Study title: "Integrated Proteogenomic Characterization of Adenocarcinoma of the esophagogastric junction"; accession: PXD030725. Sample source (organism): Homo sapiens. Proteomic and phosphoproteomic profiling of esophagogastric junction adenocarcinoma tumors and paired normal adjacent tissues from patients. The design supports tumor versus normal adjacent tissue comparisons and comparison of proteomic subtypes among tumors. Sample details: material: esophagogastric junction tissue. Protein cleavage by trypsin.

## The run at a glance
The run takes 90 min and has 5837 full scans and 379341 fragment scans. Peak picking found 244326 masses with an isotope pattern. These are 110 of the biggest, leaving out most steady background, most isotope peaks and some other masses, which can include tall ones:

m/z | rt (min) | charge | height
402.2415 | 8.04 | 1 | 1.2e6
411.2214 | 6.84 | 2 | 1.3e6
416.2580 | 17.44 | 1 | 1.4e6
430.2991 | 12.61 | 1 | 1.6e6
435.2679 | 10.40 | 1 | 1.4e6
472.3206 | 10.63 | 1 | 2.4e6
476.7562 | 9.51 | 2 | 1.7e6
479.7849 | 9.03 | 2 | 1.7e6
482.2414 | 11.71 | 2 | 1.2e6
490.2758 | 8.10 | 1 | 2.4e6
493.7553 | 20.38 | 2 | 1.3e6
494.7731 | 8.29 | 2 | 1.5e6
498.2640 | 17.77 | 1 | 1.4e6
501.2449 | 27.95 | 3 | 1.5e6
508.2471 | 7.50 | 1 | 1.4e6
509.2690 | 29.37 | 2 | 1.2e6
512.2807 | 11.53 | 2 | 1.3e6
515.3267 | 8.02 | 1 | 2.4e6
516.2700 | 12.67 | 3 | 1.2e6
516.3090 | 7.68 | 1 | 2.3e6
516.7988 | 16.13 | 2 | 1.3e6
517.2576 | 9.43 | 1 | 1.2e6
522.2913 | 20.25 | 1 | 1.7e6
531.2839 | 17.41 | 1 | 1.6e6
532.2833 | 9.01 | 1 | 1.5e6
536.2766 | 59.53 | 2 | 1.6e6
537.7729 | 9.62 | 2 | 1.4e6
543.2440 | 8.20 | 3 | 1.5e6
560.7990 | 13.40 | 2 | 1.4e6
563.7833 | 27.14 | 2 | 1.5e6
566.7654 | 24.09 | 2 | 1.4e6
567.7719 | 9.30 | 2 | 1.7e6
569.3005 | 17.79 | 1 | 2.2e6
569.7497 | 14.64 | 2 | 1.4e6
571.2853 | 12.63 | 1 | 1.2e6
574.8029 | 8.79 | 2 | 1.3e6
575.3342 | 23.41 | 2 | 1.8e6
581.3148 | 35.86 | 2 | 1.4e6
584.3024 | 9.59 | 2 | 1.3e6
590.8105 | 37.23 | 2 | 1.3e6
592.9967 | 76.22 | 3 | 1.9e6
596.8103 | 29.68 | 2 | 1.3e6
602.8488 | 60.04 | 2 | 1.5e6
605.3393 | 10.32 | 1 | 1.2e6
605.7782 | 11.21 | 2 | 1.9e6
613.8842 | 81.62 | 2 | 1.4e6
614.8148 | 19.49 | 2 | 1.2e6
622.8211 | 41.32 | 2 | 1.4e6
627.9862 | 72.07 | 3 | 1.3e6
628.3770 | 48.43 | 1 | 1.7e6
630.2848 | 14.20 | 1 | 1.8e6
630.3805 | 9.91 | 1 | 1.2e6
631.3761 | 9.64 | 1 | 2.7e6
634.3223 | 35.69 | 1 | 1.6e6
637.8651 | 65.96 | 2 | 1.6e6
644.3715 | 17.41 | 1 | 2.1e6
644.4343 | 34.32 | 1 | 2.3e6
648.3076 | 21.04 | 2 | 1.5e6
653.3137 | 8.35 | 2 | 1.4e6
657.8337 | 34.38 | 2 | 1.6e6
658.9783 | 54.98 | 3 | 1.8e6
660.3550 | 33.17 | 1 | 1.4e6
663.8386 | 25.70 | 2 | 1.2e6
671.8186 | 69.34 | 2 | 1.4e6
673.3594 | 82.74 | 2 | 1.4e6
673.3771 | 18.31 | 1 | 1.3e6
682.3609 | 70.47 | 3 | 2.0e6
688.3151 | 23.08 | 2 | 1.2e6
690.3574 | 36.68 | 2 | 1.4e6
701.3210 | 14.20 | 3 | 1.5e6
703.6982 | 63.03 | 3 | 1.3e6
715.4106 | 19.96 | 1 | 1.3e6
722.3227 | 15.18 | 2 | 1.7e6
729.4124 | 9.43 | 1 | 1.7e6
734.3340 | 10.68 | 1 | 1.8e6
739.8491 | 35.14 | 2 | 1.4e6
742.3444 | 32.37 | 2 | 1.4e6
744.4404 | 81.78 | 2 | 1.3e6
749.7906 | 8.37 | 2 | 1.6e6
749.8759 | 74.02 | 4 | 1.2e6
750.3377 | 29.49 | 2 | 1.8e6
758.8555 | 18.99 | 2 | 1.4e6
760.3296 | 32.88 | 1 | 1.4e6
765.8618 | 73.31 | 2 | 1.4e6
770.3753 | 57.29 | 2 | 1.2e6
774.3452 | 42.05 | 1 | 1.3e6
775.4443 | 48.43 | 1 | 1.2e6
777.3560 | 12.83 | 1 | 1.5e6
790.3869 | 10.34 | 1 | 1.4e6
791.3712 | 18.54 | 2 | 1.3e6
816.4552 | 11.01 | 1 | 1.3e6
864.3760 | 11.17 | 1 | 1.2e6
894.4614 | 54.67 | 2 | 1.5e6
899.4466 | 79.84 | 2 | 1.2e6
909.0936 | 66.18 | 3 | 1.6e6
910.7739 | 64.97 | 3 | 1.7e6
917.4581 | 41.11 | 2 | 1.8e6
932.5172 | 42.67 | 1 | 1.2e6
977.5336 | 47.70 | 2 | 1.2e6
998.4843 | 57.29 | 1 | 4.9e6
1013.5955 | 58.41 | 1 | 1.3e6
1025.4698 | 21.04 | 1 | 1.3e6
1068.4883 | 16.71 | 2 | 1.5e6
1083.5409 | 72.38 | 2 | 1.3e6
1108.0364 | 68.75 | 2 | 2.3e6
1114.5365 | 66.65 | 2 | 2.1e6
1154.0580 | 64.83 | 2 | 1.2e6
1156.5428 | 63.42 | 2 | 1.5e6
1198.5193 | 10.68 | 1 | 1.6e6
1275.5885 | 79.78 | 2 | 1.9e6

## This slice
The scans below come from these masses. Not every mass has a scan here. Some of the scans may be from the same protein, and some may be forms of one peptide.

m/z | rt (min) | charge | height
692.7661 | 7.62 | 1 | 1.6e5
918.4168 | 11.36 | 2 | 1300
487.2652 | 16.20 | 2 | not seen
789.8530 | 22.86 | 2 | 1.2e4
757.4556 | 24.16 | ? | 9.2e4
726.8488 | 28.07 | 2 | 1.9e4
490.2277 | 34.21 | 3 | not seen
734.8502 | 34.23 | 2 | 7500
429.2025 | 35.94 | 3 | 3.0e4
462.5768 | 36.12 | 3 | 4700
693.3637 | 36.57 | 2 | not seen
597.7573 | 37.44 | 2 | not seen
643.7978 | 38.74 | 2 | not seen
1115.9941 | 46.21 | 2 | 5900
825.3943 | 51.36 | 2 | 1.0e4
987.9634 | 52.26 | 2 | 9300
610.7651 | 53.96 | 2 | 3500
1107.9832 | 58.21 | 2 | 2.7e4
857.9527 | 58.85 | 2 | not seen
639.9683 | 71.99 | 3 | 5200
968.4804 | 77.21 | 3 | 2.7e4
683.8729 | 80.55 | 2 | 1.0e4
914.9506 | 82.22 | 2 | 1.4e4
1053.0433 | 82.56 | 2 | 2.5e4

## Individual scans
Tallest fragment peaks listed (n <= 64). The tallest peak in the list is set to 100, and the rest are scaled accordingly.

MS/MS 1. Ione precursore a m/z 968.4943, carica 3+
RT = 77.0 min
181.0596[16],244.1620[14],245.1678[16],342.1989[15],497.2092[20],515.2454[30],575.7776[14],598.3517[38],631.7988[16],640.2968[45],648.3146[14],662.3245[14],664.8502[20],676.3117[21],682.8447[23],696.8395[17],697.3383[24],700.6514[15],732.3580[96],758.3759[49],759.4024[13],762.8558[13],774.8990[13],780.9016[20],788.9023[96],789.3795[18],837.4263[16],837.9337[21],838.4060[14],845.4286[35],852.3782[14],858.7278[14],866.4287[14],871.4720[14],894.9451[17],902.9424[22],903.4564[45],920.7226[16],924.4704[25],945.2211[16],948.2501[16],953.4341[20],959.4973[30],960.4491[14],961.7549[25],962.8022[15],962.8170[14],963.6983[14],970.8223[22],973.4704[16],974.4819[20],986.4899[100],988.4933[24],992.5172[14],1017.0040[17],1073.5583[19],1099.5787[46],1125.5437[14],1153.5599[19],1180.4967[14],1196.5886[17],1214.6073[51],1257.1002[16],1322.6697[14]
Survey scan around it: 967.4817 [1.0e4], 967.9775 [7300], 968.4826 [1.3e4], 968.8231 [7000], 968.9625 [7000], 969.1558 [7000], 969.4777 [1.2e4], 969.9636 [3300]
Fragment matches:
mz,ion
244.1620,y2+ +PK
598.3517,y6+
758.3759,y7+ +C[Carbamidomethyl]
871.4720,y8+ +I
986.4899,y9+ +D
1099.5787,y10+ +I
1214.6073,y11+ +D
640.2968,b12++
696.8395,b13++ +I
732.3580,b14++ +A
788.9023,b15++ +L
845.4286,b16++ +L
902.9424,b17++ +D
959.4973,b18++ +I
1017.0040,b19++ +D
1073.5583,b20++ +I
1153.5599,b21++ +C[Carbamidomethyl]
1196.5886,y11-H2O+
789.3795,b8-H2O+
962.8170,p-NH3+++
342.1989,int. LLD
697.3383,b13++ M+1
Proposed peptides:
#1 LAHGLAEDENTQIALLDIDIC[Carbamidomethyl]GPSIPK (prob. 90%)

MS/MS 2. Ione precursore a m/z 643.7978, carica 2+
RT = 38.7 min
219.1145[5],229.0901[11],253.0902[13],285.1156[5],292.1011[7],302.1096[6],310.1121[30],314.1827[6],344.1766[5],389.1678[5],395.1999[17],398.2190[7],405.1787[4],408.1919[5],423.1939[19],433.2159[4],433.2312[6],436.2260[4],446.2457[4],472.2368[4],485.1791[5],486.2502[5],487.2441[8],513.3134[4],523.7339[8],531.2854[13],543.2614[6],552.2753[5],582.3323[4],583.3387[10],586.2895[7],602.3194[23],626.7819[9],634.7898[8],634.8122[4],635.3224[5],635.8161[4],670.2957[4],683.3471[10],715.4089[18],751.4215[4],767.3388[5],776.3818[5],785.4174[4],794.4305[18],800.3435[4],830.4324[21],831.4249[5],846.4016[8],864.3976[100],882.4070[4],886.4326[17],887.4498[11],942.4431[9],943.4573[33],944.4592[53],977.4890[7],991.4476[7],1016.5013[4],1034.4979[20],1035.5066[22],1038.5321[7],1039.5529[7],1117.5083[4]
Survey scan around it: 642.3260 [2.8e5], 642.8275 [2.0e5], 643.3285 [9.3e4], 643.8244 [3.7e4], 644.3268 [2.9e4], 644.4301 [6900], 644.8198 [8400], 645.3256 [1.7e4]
Fragment matches:
mz,ion
767.3388,y6+
864.3976,y7+ +P
977.4890,y8+ +L
1034.4979,y9+ +G
586.2895,y10++ +H
253.0902,b2+ +DH
310.1121,b3+ +G
423.1939,b4+ +L
344.1766,y2-NH3+
292.1011,b3-H2O+
405.1787,b4-H2O+
395.1999,a4+
634.7898,p-H2O++
1035.5066,y9+ M+1
Proposed peptides:
#1 DHGLPGYN[Deamidated]AWR (prob. 90%)

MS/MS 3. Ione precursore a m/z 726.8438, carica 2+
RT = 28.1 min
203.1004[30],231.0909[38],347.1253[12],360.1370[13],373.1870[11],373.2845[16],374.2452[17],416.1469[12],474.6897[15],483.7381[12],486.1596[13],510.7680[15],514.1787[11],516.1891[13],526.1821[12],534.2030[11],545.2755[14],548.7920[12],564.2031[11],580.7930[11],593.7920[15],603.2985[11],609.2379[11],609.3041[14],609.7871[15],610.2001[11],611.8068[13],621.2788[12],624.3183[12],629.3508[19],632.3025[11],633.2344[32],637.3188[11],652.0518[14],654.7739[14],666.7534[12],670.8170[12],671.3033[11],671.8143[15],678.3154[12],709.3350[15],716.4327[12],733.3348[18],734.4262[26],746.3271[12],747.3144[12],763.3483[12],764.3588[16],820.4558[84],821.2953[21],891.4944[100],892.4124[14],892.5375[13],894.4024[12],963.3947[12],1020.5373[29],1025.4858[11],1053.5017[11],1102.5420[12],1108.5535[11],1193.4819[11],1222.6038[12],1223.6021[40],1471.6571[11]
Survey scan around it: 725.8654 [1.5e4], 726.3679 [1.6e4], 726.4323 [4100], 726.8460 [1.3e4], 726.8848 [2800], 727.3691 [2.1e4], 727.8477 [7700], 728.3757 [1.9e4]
Fragment matches:
mz,ion
373.2845,y3+ +IIK
820.4558,y7+
891.4944,y8+ +A
1020.5373,y9+ +E
510.7680,y9++
1222.6038,y11+ +DS
611.8068,y11++
633.2344,b6+
1193.4819,b11+
545.2755,y10-H2O++
603.2985,y11-NH3++
203.1004,a2+
373.1870,int. C[Carbamidomethyl]VI
Proposed peptides:
#1 TEDSEASTC[Carbamidomethyl]VIIK (prob. 99%)

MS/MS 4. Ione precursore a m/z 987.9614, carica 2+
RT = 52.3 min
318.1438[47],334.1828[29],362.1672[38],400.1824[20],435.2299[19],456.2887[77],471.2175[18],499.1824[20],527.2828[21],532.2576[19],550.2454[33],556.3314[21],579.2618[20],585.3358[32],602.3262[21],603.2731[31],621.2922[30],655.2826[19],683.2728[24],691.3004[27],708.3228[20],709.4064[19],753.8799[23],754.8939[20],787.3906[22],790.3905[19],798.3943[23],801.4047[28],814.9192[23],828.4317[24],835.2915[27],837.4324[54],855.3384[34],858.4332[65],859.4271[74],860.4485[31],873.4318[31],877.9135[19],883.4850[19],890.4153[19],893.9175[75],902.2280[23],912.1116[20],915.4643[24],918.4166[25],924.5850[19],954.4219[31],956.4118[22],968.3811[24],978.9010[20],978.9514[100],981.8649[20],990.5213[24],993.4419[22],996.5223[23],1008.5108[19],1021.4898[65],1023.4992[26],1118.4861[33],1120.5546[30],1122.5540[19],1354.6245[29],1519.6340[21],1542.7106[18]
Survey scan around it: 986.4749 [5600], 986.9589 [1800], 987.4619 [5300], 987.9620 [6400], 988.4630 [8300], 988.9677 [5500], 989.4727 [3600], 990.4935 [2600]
Fragment matches:
mz,ion
456.2887,y4+
585.3358,y5+ +E
801.4047,y7+ +SE
858.4332,y8+ +G
1021.4898,y9+ +Y
1120.5546,y10+ +V
1354.6245,y12+ +SM[Oxidation]
893.9175,y16++
435.2299,b4+
550.2454,b5+ +D
621.2922,b6+ +A
708.3228,b7+ +S
855.3384,b8+ +M[Oxidation]
954.4219,b9+ +V
1519.6340,b14+
318.1438,b3-H2O+
603.2731,b6-H2O+
978.9514,p-H2O++
362.1672,int. FVD
Proposed peptides:
#1 TSFVDASM[Oxidation]VYGSEEPLAR (prob. 99%)

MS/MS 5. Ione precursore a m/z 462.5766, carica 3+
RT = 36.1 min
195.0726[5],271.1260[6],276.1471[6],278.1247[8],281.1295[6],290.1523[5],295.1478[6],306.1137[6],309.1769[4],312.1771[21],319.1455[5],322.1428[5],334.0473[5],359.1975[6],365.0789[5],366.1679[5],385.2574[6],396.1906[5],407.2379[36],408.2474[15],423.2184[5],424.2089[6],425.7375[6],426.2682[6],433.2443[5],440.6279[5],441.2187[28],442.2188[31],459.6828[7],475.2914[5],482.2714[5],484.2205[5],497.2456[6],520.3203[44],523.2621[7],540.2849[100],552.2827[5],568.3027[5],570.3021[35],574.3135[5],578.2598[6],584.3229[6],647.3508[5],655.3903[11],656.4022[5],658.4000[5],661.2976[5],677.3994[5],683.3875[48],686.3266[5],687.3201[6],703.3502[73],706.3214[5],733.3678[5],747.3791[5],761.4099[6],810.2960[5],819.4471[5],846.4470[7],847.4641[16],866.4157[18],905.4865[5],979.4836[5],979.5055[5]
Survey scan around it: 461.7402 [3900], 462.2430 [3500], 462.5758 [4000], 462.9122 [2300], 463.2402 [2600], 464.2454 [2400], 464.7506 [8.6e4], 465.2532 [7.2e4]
Fragment matches:
mz,ion
312.1771,y2+ +HR
441.2187,y3+ +E
540.2849,y4+ +V
703.3502,y5+ +Y
866.4157,y6+ +Y
979.5055,y7+ +L
568.3027,y9++ +GV
407.2379,b4+
520.3203,b5+ +L
683.3875,b6+ +Y
846.4470,b7+ +Y
295.1478,y2-NH3+
523.2621,y4-NH3+
686.3266,y5-NH3+
655.3903,a6+
433.2443,int. GVLY
Proposed peptides:
#1 IHGVLYYVEHR (prob. 99%)

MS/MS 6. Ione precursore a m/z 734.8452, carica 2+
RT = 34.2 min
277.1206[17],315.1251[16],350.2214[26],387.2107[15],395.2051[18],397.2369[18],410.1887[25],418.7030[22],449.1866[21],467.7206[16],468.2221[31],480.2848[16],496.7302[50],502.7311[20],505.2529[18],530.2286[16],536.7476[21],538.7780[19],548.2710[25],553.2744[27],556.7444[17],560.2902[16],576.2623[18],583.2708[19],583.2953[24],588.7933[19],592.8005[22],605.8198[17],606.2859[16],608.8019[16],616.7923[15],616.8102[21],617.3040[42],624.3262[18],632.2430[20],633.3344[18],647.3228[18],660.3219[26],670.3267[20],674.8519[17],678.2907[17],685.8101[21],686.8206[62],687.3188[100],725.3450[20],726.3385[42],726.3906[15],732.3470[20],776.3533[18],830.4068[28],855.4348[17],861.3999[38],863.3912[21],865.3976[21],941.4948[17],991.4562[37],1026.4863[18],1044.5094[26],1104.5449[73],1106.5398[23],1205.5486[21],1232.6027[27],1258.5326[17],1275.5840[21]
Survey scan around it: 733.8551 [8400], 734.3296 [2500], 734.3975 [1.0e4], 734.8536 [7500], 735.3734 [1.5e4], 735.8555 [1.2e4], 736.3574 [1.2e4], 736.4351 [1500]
Fragment matches:
mz,ion
606.2859,y6+
350.2214,b3+ +VLH
732.3470,b7+
863.3912,b8+ +M
467.7206,b9++ +A
991.4562,b10+ +G
1104.5449,b11+ +L
1232.6027,b12+ +Q
616.8102,b12++
660.3219,b13++ +S
776.3533,y8-H2O+
726.3385,p-NH3++
Proposed peptides:
#1 VLHHMGGMAGLQSM (prob. 99%)

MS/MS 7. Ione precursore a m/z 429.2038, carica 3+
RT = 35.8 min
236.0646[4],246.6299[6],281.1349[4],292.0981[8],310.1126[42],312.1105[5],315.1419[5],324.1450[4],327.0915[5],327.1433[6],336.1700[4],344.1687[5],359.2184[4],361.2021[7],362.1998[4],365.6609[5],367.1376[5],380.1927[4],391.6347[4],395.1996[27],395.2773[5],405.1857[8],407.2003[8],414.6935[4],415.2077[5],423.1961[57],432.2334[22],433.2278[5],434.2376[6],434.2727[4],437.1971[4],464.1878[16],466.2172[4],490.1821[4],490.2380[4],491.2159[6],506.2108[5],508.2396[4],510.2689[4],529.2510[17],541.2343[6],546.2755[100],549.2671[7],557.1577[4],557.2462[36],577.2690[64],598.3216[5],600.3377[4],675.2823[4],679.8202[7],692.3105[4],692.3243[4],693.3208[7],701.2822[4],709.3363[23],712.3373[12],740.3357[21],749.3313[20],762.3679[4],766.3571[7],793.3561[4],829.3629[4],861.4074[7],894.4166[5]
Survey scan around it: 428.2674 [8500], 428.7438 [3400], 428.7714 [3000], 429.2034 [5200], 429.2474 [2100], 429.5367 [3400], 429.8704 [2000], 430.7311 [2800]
Compared with scan 2, the neutral mass is about 0.99 Da lighter. Recurring here: that scan's b3+ and b4+. Moved by the same mass: scan 2's y6+ to 766.3571.
Fragment matches:
mz,ion
432.2334,y3+ +AWR
546.2755,y4+ +N
709.3363,y5+ +Y
766.3571,y6+ +G
310.1126,b3+ +DHG
423.1961,b4+ +L
577.2690,b6+ +PG
740.3357,b7+ +Y
344.1687,y2-NH3+
415.2077,y3-NH3+
529.2510,y4-NH3+
692.3105,y5-NH3+
749.3313,y6-NH3+
405.1857,b4-H2O+
395.1996,a4+
712.3373,a7+
Proposed peptides:
#1 DHGLPGYNAWR (prob. 99%)

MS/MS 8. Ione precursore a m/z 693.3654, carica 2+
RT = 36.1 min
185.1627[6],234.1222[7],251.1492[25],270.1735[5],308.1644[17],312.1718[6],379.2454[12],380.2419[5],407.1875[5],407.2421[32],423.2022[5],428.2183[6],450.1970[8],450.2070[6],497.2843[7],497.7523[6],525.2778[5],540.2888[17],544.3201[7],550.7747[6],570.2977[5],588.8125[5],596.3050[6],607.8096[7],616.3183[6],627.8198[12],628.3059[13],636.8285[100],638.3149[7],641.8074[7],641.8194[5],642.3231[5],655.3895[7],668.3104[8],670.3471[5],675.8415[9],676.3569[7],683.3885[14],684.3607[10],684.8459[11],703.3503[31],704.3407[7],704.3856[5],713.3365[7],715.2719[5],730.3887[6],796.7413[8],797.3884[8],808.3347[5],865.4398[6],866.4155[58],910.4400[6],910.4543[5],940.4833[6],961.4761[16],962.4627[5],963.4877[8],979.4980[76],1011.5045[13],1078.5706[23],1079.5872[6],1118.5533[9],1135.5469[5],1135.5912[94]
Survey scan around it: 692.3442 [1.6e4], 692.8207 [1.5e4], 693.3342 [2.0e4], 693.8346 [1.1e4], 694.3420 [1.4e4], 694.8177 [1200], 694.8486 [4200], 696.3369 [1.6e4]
The same neutral mass as scan 5, at another charge and at about the same time. Recurring here: that scan's b4+, b6+, y4+, y5+, y6+ and y7+.
Fragment matches:
mz,ion
540.2888,y4+
703.3503,y5+ +Y
866.4155,y6+ +Y
979.4980,y7+ +L
1078.5706,y8+ +V
1135.5912,y9+ +G
636.8285,y10++ +H
251.1492,b2+ +IH
407.2421,b4+ +GV
683.3885,b6+ +LY
962.4627,y7-NH3+
1118.5533,y9-NH3+
627.8198,y10-H2O++
379.2454,a4+
655.3895,a6+
684.3607,p-H2O++
Proposed peptides:
#1 IHGVLYYVEHR (prob. 99%)

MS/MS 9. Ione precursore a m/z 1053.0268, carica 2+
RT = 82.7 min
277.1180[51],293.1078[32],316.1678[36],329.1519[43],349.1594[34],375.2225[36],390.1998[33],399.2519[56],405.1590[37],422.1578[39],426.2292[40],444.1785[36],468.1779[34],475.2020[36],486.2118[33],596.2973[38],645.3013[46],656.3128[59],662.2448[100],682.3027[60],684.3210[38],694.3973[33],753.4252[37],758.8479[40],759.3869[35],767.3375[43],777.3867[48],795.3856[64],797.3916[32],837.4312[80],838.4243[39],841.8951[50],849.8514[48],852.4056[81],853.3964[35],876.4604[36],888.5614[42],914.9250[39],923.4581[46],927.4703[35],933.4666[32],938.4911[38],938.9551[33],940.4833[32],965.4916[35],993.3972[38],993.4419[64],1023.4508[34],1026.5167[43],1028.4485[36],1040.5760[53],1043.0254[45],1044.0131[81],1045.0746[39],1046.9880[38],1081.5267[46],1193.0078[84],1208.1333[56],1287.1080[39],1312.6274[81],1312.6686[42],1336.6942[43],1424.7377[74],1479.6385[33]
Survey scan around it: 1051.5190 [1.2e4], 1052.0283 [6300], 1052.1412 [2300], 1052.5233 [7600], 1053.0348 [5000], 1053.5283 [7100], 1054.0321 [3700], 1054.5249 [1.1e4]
Fragment matches:
mz,ion
375.2225,y3+ +DLK
837.4312,y7+
682.3027,b5+
795.3856,b6+ +L
852.4056,b7+ +G
965.4916,b8+ +L
777.3867,b6-H2O+
1044.0131,p-H2O++
Proposed peptides:
#1 FLYEELGLDSTSVFEDLK (prob. 90%)

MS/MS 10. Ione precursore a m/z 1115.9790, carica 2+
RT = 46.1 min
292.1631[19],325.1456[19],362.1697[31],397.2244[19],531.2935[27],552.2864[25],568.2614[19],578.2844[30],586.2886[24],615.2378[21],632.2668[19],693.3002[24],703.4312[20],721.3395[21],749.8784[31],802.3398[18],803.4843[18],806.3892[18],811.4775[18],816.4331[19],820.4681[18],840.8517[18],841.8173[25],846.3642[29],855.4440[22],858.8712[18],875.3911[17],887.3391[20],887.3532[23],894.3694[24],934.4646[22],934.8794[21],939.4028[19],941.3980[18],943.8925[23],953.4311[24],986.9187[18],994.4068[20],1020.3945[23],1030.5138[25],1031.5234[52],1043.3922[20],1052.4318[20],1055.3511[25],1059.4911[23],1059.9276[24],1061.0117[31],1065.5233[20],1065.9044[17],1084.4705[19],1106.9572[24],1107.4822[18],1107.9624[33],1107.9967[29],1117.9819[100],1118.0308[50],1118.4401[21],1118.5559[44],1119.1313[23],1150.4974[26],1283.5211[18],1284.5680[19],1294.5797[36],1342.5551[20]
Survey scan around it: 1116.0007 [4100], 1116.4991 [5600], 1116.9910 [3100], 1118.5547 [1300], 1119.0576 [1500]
Fragment matches:
mz,ion
578.2844,y6+
693.3002,y7+ +D
806.3892,y8+ +L
721.3395,b6+
939.4028,b8+ +SM
934.8794,y17-NH3++
1106.9572,p-H2O++
1107.4822,p-NH3++
Proposed peptides:
#1 LMTIM[Oxidation]DSMNDQELDSTDGAK (prob. 45%)
#2 LM[Oxidation]TIMDSMNDQELDSTDGAK (prob. 30%)
#3 LMTIMDSM[Oxidation]NDQELDSTDGAK (prob. 15%)

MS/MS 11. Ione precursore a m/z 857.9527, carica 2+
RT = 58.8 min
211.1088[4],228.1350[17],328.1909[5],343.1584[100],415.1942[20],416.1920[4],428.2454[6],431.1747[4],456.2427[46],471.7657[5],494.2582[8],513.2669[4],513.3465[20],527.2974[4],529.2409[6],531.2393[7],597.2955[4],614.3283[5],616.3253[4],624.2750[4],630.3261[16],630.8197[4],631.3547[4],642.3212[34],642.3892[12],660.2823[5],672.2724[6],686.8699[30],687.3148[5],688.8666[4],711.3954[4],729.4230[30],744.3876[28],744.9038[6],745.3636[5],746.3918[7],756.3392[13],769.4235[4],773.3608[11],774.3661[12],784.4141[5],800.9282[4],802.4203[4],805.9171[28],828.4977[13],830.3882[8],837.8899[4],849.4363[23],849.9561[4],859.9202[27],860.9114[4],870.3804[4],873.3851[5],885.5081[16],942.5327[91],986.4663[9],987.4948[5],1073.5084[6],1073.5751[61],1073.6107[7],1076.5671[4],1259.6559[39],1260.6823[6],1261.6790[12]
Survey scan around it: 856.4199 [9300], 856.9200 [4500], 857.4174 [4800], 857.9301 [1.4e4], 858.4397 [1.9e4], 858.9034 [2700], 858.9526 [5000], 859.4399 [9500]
Fragment matches:
mz,ion
513.3465,y4+
642.3892,y5+ +E
729.4230,y6+ +S
828.4977,y7+ +V
885.5081,y8+ +G
942.5327,y9+ +G
471.7657,y9++
1073.5751,y10+ +M
1259.6559,y11+ +W
630.3261,y11++
686.8699,y12++ +I
744.3876,y13++ +D
800.9282,y14++ +I
228.1350,b2+ +NI
343.1584,b3+ +D
456.2427,b4+ +I
642.3212,b5+ +W
773.3608,b6+ +M
830.3882,b7+ +G
986.4663,b9+ +GV
1073.5084,b10+ +S
211.1088,b2-NH3+
756.3392,b6-NH3+
870.3804,b8-NH3+
428.2454,a4+
614.3283,a5+
745.3636,a6+
849.4363,p-NH3++
415.1942,int. DIW
Proposed peptides:
#1 NIDIWMGGVSEPLKR (prob. 99%)

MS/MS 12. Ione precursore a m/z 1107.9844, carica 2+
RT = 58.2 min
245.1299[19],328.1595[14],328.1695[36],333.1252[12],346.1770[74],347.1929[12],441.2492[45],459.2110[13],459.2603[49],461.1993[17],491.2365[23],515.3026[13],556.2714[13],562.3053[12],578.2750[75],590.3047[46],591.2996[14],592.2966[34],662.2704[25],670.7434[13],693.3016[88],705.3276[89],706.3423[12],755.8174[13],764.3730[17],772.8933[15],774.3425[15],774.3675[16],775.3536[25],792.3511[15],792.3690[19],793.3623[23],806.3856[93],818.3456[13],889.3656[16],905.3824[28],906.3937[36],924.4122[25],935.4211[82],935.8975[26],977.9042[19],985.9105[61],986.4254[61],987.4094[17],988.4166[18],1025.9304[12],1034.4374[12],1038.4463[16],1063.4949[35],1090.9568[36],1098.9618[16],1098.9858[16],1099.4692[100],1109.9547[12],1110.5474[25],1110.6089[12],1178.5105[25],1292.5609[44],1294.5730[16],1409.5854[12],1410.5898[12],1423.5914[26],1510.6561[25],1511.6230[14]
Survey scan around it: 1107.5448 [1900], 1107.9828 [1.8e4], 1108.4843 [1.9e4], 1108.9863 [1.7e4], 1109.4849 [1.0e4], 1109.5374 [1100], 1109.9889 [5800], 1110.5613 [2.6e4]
Fragment matches:
mz,ion
491.2365,y5+
578.2750,y6+ +S
693.3016,y7+ +D
806.3856,y8+ +L
935.4211,y9+ +E
1063.4949,y10+ +Q
1178.5105,y11+ +D
1292.5609,y12+ +N
1423.5914,y13+ +M
755.8174,y14++ +S
985.9105,y18++
245.1299,b2+ +LM
346.1770,b3+ +T
459.2603,b4+ +I
590.3047,b5+ +M
705.3276,b6+ +D
792.3690,b7+ +S
1409.5854,b12+
328.1695,b3-H2O+
441.2492,b4-H2O+
774.3425,b7-H2O+
905.3824,b8-H2O+
562.3053,a5+
1098.9858,p-H2O++
1099.4692,p-NH3++
1410.5898,b12+ M+1
Proposed peptides:
#1 LMTIMDSMNDQELDSTDGAK (prob. 99%)

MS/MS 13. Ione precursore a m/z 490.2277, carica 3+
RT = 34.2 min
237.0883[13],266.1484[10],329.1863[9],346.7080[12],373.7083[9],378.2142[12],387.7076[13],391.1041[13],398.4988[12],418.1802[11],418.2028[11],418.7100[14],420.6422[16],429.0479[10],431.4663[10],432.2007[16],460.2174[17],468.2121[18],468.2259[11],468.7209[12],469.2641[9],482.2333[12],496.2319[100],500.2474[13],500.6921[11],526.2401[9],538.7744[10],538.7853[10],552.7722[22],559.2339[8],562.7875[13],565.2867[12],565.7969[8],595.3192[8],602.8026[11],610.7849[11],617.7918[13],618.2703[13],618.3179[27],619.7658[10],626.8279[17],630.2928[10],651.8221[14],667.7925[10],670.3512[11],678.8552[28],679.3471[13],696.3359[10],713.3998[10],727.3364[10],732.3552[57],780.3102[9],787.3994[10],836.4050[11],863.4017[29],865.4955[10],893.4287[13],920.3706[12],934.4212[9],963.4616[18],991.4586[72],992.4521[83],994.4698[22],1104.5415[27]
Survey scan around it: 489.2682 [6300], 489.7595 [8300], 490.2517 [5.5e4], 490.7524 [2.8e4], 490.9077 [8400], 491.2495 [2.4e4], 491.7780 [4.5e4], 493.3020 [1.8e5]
The same neutral mass as scan 6, in a different charge state and at about the same time. Recurring here: that scan's b7+, b8+, b10+ and b11+.
Fragment matches:
mz,ion
237.0883,y2+ +SM
618.3179,b5+
732.3552,b7+ +GG
863.4017,b8+ +M
432.2007,b8++
934.4212,b9+ +A
991.4586,b10+ +G
496.2319,b10++
1104.5415,b11+ +L
552.7722,b11++
460.2174,y4-H2O+
619.7658,y12-H2O++
469.2641,b4-H2O+
963.4616,a10+
Proposed peptides:
#1 VLHHMGGMAGLQSM (prob. 98%)

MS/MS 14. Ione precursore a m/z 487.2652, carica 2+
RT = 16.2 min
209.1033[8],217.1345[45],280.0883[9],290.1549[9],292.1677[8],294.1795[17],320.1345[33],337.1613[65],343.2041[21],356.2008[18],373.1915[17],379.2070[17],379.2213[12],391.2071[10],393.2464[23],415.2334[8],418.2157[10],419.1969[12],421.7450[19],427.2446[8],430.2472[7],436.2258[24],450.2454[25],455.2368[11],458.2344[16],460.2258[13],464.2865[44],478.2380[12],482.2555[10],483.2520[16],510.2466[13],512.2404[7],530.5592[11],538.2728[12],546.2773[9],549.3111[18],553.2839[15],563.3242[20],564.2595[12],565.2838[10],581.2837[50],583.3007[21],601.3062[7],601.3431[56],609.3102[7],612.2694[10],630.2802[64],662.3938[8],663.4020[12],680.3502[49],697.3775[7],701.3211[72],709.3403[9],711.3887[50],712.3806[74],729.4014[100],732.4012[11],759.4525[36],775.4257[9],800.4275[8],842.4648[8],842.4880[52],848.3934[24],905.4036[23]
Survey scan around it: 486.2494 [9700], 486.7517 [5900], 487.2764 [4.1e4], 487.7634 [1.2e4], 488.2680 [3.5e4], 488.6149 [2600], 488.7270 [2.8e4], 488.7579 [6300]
Fragment matches:
mz,ion
294.1795,y2+ +FK
393.2464,y3+ +V
464.2865,y4+ +A
601.3431,y5+ +H
729.4014,y6+ +Q
842.4880,y7+ +I
421.7450,y7++
373.1915,b3+ +MIQ
510.2466,b4+ +H
581.2837,b5+ +A
680.3502,b6+ +V
712.3806,y6-NH3+
564.2595,b5-NH3+
217.1345,a2+
482.2555,a4+
337.1613,int. QHA
379.2070,int. IQH
436.2258,int. QHAV
450.2454,int. IQHA
455.2368,int. HAVF
Proposed peptides:
#1 MIQHAVFK (prob. 99%)

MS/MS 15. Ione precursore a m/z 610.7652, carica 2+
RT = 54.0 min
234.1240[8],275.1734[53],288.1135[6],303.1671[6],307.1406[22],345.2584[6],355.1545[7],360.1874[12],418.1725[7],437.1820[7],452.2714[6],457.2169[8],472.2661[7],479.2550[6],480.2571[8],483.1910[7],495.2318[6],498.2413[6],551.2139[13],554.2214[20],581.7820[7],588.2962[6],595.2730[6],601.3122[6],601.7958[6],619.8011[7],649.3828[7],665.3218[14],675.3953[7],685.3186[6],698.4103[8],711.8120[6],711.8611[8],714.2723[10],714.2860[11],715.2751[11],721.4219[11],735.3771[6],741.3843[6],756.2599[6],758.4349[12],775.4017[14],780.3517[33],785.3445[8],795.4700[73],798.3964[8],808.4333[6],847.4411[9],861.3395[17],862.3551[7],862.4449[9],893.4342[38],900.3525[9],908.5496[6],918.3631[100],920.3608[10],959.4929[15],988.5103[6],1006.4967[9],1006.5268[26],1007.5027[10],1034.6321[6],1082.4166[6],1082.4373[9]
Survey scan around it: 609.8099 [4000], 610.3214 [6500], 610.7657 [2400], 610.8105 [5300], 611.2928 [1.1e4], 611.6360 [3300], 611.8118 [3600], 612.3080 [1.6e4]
Fragment matches:
mz,ion
307.1406,y2+ +C[Carbamidomethyl]K
551.2139,y4+ +DE
714.2723,y5+ +Y
861.3395,y6+ +F
918.3631,y7+ +G
303.1671,b2+ +[Delta:H(2)C(2)]-IY
360.1874,b3+ +G
785.3445,b6+ +FYD
418.1725,y3-H2O+
900.3525,y7-H2O+
275.1734,a2+
Proposed peptides:
#1 [Delta:H(2)C(2)]-IYGFYDEC[Carbamidomethyl]K (prob. 55%)
#2 other (prob. 45%)

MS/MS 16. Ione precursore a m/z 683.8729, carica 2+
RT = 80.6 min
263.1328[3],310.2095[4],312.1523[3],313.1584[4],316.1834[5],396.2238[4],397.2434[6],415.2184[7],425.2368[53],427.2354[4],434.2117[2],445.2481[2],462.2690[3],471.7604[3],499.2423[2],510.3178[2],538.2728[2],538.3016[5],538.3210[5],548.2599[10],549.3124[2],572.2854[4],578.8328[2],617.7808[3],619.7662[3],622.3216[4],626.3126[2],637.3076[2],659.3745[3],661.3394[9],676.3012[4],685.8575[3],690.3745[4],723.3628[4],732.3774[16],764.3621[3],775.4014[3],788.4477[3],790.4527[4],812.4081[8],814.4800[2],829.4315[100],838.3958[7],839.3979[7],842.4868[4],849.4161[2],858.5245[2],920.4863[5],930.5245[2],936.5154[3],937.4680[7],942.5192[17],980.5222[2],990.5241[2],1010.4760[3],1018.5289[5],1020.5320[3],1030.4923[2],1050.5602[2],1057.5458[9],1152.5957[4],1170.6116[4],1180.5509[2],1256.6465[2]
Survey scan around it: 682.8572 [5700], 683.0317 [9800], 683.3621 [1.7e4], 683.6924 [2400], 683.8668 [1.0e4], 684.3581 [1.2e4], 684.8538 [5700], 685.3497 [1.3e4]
Fragment matches:
mz,ion
434.2117,y3+ +MQR
548.2599,y4+ +N
661.3394,y5+ +L
732.3774,y6+ +A
829.4315,y7+ +P
415.2184,y7++
942.5192,y8+ +L
471.7604,y8++
1057.5458,y9+ +D
1170.6116,y10+ +L
310.2095,b3+ +[Delta:H(2)C(2)]-IGL
425.2368,b4+ +D
538.3210,b5+ +L
812.4081,y7-NH3+
1152.5957,y10-H2O+
397.2434,a4+
396.2238,int. PALN
Proposed peptides:
#1 [Delta:H(2)C(2)]-IGLDLPALNMQR (prob. 90%)

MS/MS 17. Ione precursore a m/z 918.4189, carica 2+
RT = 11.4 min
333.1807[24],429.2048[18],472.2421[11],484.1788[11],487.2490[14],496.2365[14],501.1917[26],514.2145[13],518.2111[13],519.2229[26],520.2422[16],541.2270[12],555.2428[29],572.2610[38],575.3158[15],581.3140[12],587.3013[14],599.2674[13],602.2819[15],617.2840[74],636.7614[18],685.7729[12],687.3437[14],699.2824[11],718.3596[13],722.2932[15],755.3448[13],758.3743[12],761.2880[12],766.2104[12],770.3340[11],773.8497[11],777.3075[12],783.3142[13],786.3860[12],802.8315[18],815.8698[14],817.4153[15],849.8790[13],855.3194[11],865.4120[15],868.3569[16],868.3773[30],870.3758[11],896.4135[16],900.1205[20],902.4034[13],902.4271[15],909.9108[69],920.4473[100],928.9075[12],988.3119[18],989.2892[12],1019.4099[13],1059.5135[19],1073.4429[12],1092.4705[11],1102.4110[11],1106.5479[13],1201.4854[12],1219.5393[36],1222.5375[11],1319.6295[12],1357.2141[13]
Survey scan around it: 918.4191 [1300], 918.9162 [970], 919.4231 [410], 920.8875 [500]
Fragment matches:
mz,ion
333.1807,y3+ +ASR
575.3158,y5+ +EI
817.4153,y7+ +NQ
1059.5135,y9+ +NQ
1219.5393,y10+ +C[Carbamidomethyl]
773.8497,y13++ +NNV
518.2111,b5+
617.2840,b6+ +V
777.3075,b7+ +C[Carbamidomethyl]
1019.4099,b9+ +NQ
815.8698,y14-NH3++
501.1917,b5-NH3+
599.2674,b6-H2O+
909.9108,p-NH3++
429.2048,int. TNNV
Proposed peptides:
#1 STTNNVC[Carbamidomethyl]NQNQEIASR (prob. 85%)
#2 other (prob. 15%)

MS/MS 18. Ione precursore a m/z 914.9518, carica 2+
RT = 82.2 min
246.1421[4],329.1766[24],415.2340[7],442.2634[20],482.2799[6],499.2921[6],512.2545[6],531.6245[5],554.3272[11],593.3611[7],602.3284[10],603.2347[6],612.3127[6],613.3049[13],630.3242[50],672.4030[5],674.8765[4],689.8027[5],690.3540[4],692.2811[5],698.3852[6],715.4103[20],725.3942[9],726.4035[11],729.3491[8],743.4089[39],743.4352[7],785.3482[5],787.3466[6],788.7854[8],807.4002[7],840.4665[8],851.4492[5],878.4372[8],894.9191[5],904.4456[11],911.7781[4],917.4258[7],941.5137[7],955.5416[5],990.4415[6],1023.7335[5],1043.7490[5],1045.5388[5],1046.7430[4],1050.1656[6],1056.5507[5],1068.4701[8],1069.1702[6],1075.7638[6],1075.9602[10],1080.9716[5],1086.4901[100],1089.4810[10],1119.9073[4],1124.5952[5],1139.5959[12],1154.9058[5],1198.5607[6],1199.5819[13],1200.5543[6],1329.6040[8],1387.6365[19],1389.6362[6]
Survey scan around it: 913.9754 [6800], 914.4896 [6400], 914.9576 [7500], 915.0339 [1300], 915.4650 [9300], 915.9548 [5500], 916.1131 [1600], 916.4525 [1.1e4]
Fragment matches:
mz,ion
512.2545,y4+
785.3482,y7+ +GTD
1086.4901,y10+ +PGF
1199.5819,y11+ +I
1387.6365,y13+ +GM
807.4002,y15++ +IL
329.1766,b3+ +SQI
442.2634,b4+ +L
499.2921,b5+ +G
630.3242,b6+ +M
743.4089,b7+ +I
840.4665,b8+ +P
1068.4701,y10-H2O+
612.3127,b6-H2O+
613.3049,b6-NH3+
725.3942,b7-H2O+
602.3284,a6+
715.4103,a7+
415.2340,int. ILGM
Proposed peptides:
#1 SQILGMIPGFGTDFMSK (prob. 99%)

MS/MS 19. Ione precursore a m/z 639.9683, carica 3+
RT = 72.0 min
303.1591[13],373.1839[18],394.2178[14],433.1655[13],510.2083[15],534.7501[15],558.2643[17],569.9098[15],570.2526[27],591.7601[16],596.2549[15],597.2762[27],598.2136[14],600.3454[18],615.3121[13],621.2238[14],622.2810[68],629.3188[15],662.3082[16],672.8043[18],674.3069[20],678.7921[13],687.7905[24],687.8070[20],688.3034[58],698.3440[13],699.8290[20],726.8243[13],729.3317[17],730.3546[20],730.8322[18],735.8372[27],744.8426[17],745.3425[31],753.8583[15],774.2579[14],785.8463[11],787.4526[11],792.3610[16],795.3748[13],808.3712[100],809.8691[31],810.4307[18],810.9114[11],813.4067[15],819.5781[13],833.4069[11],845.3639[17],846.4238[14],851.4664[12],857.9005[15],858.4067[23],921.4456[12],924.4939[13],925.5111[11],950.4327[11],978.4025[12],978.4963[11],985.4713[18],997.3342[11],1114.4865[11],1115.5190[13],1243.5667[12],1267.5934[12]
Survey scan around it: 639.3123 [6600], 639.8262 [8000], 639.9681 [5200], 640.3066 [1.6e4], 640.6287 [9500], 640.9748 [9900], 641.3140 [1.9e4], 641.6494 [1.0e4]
Fragment matches:
mz,ion
394.2178,b3+ +HKQ
985.4713,b8+
1243.5667,b10+ +EE
622.2810,b10++
687.8070,b11++ +M
808.3712,b13++ +LQ
857.9005,b14++ +V
678.7921,b11-H2O++
735.8372,b12-NH3++
858.4067,b14++ M+1
Proposed peptides:
#1 HKQEDSLFEEMLQVAN (prob. 65%)
#2 other (prob. 35%)

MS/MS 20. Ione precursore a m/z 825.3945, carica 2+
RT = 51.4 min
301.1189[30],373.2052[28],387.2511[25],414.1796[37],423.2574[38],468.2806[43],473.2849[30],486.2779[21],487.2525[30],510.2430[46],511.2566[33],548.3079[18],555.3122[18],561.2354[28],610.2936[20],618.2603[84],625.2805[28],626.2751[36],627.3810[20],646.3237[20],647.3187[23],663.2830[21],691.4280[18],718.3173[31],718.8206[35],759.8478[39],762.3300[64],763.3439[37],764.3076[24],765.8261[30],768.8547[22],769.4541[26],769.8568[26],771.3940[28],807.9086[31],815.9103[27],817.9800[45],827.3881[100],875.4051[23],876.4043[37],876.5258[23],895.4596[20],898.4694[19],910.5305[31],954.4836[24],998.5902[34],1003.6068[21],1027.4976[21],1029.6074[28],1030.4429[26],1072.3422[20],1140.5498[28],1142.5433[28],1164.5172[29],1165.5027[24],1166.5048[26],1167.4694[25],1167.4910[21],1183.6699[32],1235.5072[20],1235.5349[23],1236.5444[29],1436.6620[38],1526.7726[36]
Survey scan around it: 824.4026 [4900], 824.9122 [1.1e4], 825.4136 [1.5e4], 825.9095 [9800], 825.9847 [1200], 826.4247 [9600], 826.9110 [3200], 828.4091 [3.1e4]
Fragment matches:
mz,ion
510.2430,y4+
625.2805,y5+ +D
762.3300,y6+ +H
875.4051,y7+ +I
1235.5349,y10+ +AC[Carbamidomethyl]E
618.2603,y10++
718.3173,y12++ +SL
768.8547,y13++ +T
646.3237,b6+
1140.5498,b10+
759.8478,y13-H2O++
468.2806,b5-H2O+
373.2052,int. TSLA
718.8206,y12++ M+1
1236.5444,y10+ M+1
Proposed peptides:
#1 ITSLAC[Carbamidomethyl]EIHDGMFR (prob. 99%)

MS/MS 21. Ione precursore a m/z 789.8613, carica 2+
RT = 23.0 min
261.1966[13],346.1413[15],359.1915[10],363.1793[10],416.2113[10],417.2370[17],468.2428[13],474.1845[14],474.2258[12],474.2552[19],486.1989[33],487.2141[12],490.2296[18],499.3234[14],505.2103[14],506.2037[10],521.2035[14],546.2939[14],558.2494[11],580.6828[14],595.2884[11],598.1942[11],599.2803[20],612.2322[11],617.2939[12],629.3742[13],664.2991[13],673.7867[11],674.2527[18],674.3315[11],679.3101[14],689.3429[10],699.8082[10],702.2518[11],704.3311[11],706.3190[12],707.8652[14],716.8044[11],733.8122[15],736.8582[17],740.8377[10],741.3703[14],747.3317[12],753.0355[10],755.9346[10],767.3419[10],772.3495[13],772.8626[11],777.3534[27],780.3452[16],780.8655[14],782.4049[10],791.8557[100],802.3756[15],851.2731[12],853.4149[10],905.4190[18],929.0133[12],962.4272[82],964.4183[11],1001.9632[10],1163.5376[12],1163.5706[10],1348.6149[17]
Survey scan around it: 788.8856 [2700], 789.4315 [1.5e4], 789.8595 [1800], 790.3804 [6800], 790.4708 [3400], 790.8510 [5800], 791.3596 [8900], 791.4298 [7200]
Fragment matches:
mz,ion
546.2939,y5+
706.3190,y6+ +C[Carbamidomethyl]
777.3534,y7+ +A
905.4190,y8+ +Q
962.4272,y9+ +G
1348.6149,y13+
346.1413,b3+ +VMD
617.2939,b6+ +ASI
802.3756,b8+ +GQ
486.1989,b5-H2O+
599.2803,b6-H2O+
780.8655,p-H2O++
Proposed peptides:
#1 VMDASIGQAC[Carbamidomethyl]EAQAK (prob. 99%)

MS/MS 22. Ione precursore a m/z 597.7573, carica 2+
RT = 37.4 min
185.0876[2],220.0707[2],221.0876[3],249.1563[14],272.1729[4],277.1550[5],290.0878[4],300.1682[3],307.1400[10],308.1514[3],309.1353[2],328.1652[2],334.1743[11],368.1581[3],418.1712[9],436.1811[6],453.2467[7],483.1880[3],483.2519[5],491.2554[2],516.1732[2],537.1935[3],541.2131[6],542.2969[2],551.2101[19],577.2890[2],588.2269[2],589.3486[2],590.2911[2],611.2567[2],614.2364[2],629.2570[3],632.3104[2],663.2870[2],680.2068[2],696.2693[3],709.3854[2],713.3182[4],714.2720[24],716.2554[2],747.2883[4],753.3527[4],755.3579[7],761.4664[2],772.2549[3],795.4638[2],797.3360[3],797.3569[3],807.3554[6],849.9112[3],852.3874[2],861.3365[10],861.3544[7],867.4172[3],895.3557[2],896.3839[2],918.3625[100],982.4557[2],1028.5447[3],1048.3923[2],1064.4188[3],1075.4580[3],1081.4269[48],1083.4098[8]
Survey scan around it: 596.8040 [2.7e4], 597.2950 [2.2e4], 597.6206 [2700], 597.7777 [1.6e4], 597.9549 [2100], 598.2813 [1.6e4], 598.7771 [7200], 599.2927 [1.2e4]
Fragment matches:
mz,ion
307.1400,y2+ +C[Carbamidomethyl]K
436.1811,y3+ +E
551.2101,y4+ +D
714.2720,y5+ +Y
861.3365,y6+ +F
918.3625,y7+ +G
1081.4269,y8+ +Y
541.2131,y8++
277.1550,b2+ +IY
334.1743,b3+ +G
1048.3923,b8+
418.1712,y3-H2O+
696.2693,y5-H2O+
1064.4188,y8-NH3+
249.1563,a2+
368.1581,int. YGF
483.1880,int. GFYD
Proposed peptides:
#1 IYGFYDEC[Carbamidomethyl]K (prob. 99%)

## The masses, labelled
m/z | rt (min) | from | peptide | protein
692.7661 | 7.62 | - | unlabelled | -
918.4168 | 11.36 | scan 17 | STTNNVC[Carbamidomethyl]NQNQEIASR | MBOAT2
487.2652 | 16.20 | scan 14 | MIQHAVFK | SRP54
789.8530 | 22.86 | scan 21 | VMDASIGQAC[Carbamidomethyl]EAQAK | SRP54
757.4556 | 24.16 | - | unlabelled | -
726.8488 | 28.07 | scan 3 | TEDSEASTC[Carbamidomethyl]VIIK | PREPL
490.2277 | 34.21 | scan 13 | VLHHMGGMAGLQSM | SRP54
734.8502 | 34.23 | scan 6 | VLHHMGGMAGLQSM | SRP54
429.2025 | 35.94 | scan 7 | DHGLPGYNAWR | MPO (or a close relative)
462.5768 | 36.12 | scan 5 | IHGVLYYVEHR | PREPL
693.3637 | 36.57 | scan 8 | IHGVLYYVEHR | PREPL
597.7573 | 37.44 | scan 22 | IYGFYDEC[Carbamidomethyl]K | PPP1CA (or a close relative)
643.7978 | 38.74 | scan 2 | DHGLPGYN[Deamidated]AWR | MPO (or a close relative)
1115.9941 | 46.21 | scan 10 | LMTIM[Oxidation]DSMNDQELDSTDGAK (site uncertain) | SRP54
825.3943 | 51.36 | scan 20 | ITSLAC[Carbamidomethyl]EIHDGMFR | MBOAT2
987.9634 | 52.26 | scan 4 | TSFVDASM[Oxidation]VYGSEEPLAR | MPO
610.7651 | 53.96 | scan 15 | [Delta:H(2)C(2)]-IYGFYDEC[Carbamidomethyl]K (uncertain) | PPP1CA (or a close relative), if the peptide is right
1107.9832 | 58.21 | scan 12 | LMTIMDSMNDQELDSTDGAK | SRP54
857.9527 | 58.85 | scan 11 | NIDIWMGGVSEPLKR | MPO
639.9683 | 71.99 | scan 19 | HKQEDSLFEEMLQVAN (uncertain) | SRP54, if the peptide is right
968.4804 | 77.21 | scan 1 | LAHGLAEDENTQIALLDIDIC[Carbamidomethyl]GPSIPK | NUBP1
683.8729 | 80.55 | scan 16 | [Delta:H(2)C(2)]-IGLDLPALNMQR | MPO
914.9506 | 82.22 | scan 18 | SQILGMIPGFGTDFMSK | SRP54
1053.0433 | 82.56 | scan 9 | FLYEELGLDSTSVFEDLK | PREPL

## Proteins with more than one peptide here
- Scans 2, 4, 7, 11 and 16: 4 peptides of Myeloperoxidase (MPO, P05164). These scans cover residues 334-351, 579-590, 593-603 and 639-653 of its 745 residues. 1 of the peptides could also come from a close relative.
- Scans 3, 5, 8 and 9: 3 peptides of Prolyl endopeptidase-like (PREPL, Q4J6C6). These scans cover residues 176-188, 296-306 and 705-722 of its 727 residues.
- Scans 6, 10, 12, 13, 14, 18 and 21: 5 peptides of Signal recognition particle subunit SRP54 (SRP54, P61011). These scans cover residues 74-81, 220-234, 346-362, 375-394 and 470-483 of its 504 residues. Scan 19 may belong here too.
- Scans 17 and 20: 2 peptides of Membrane-bound glycerophospholipid O-acyltransferase 2 (MBOAT2, Q6ZWT7). These scans cover residues 141-154 and 499-514 of its 520 residues.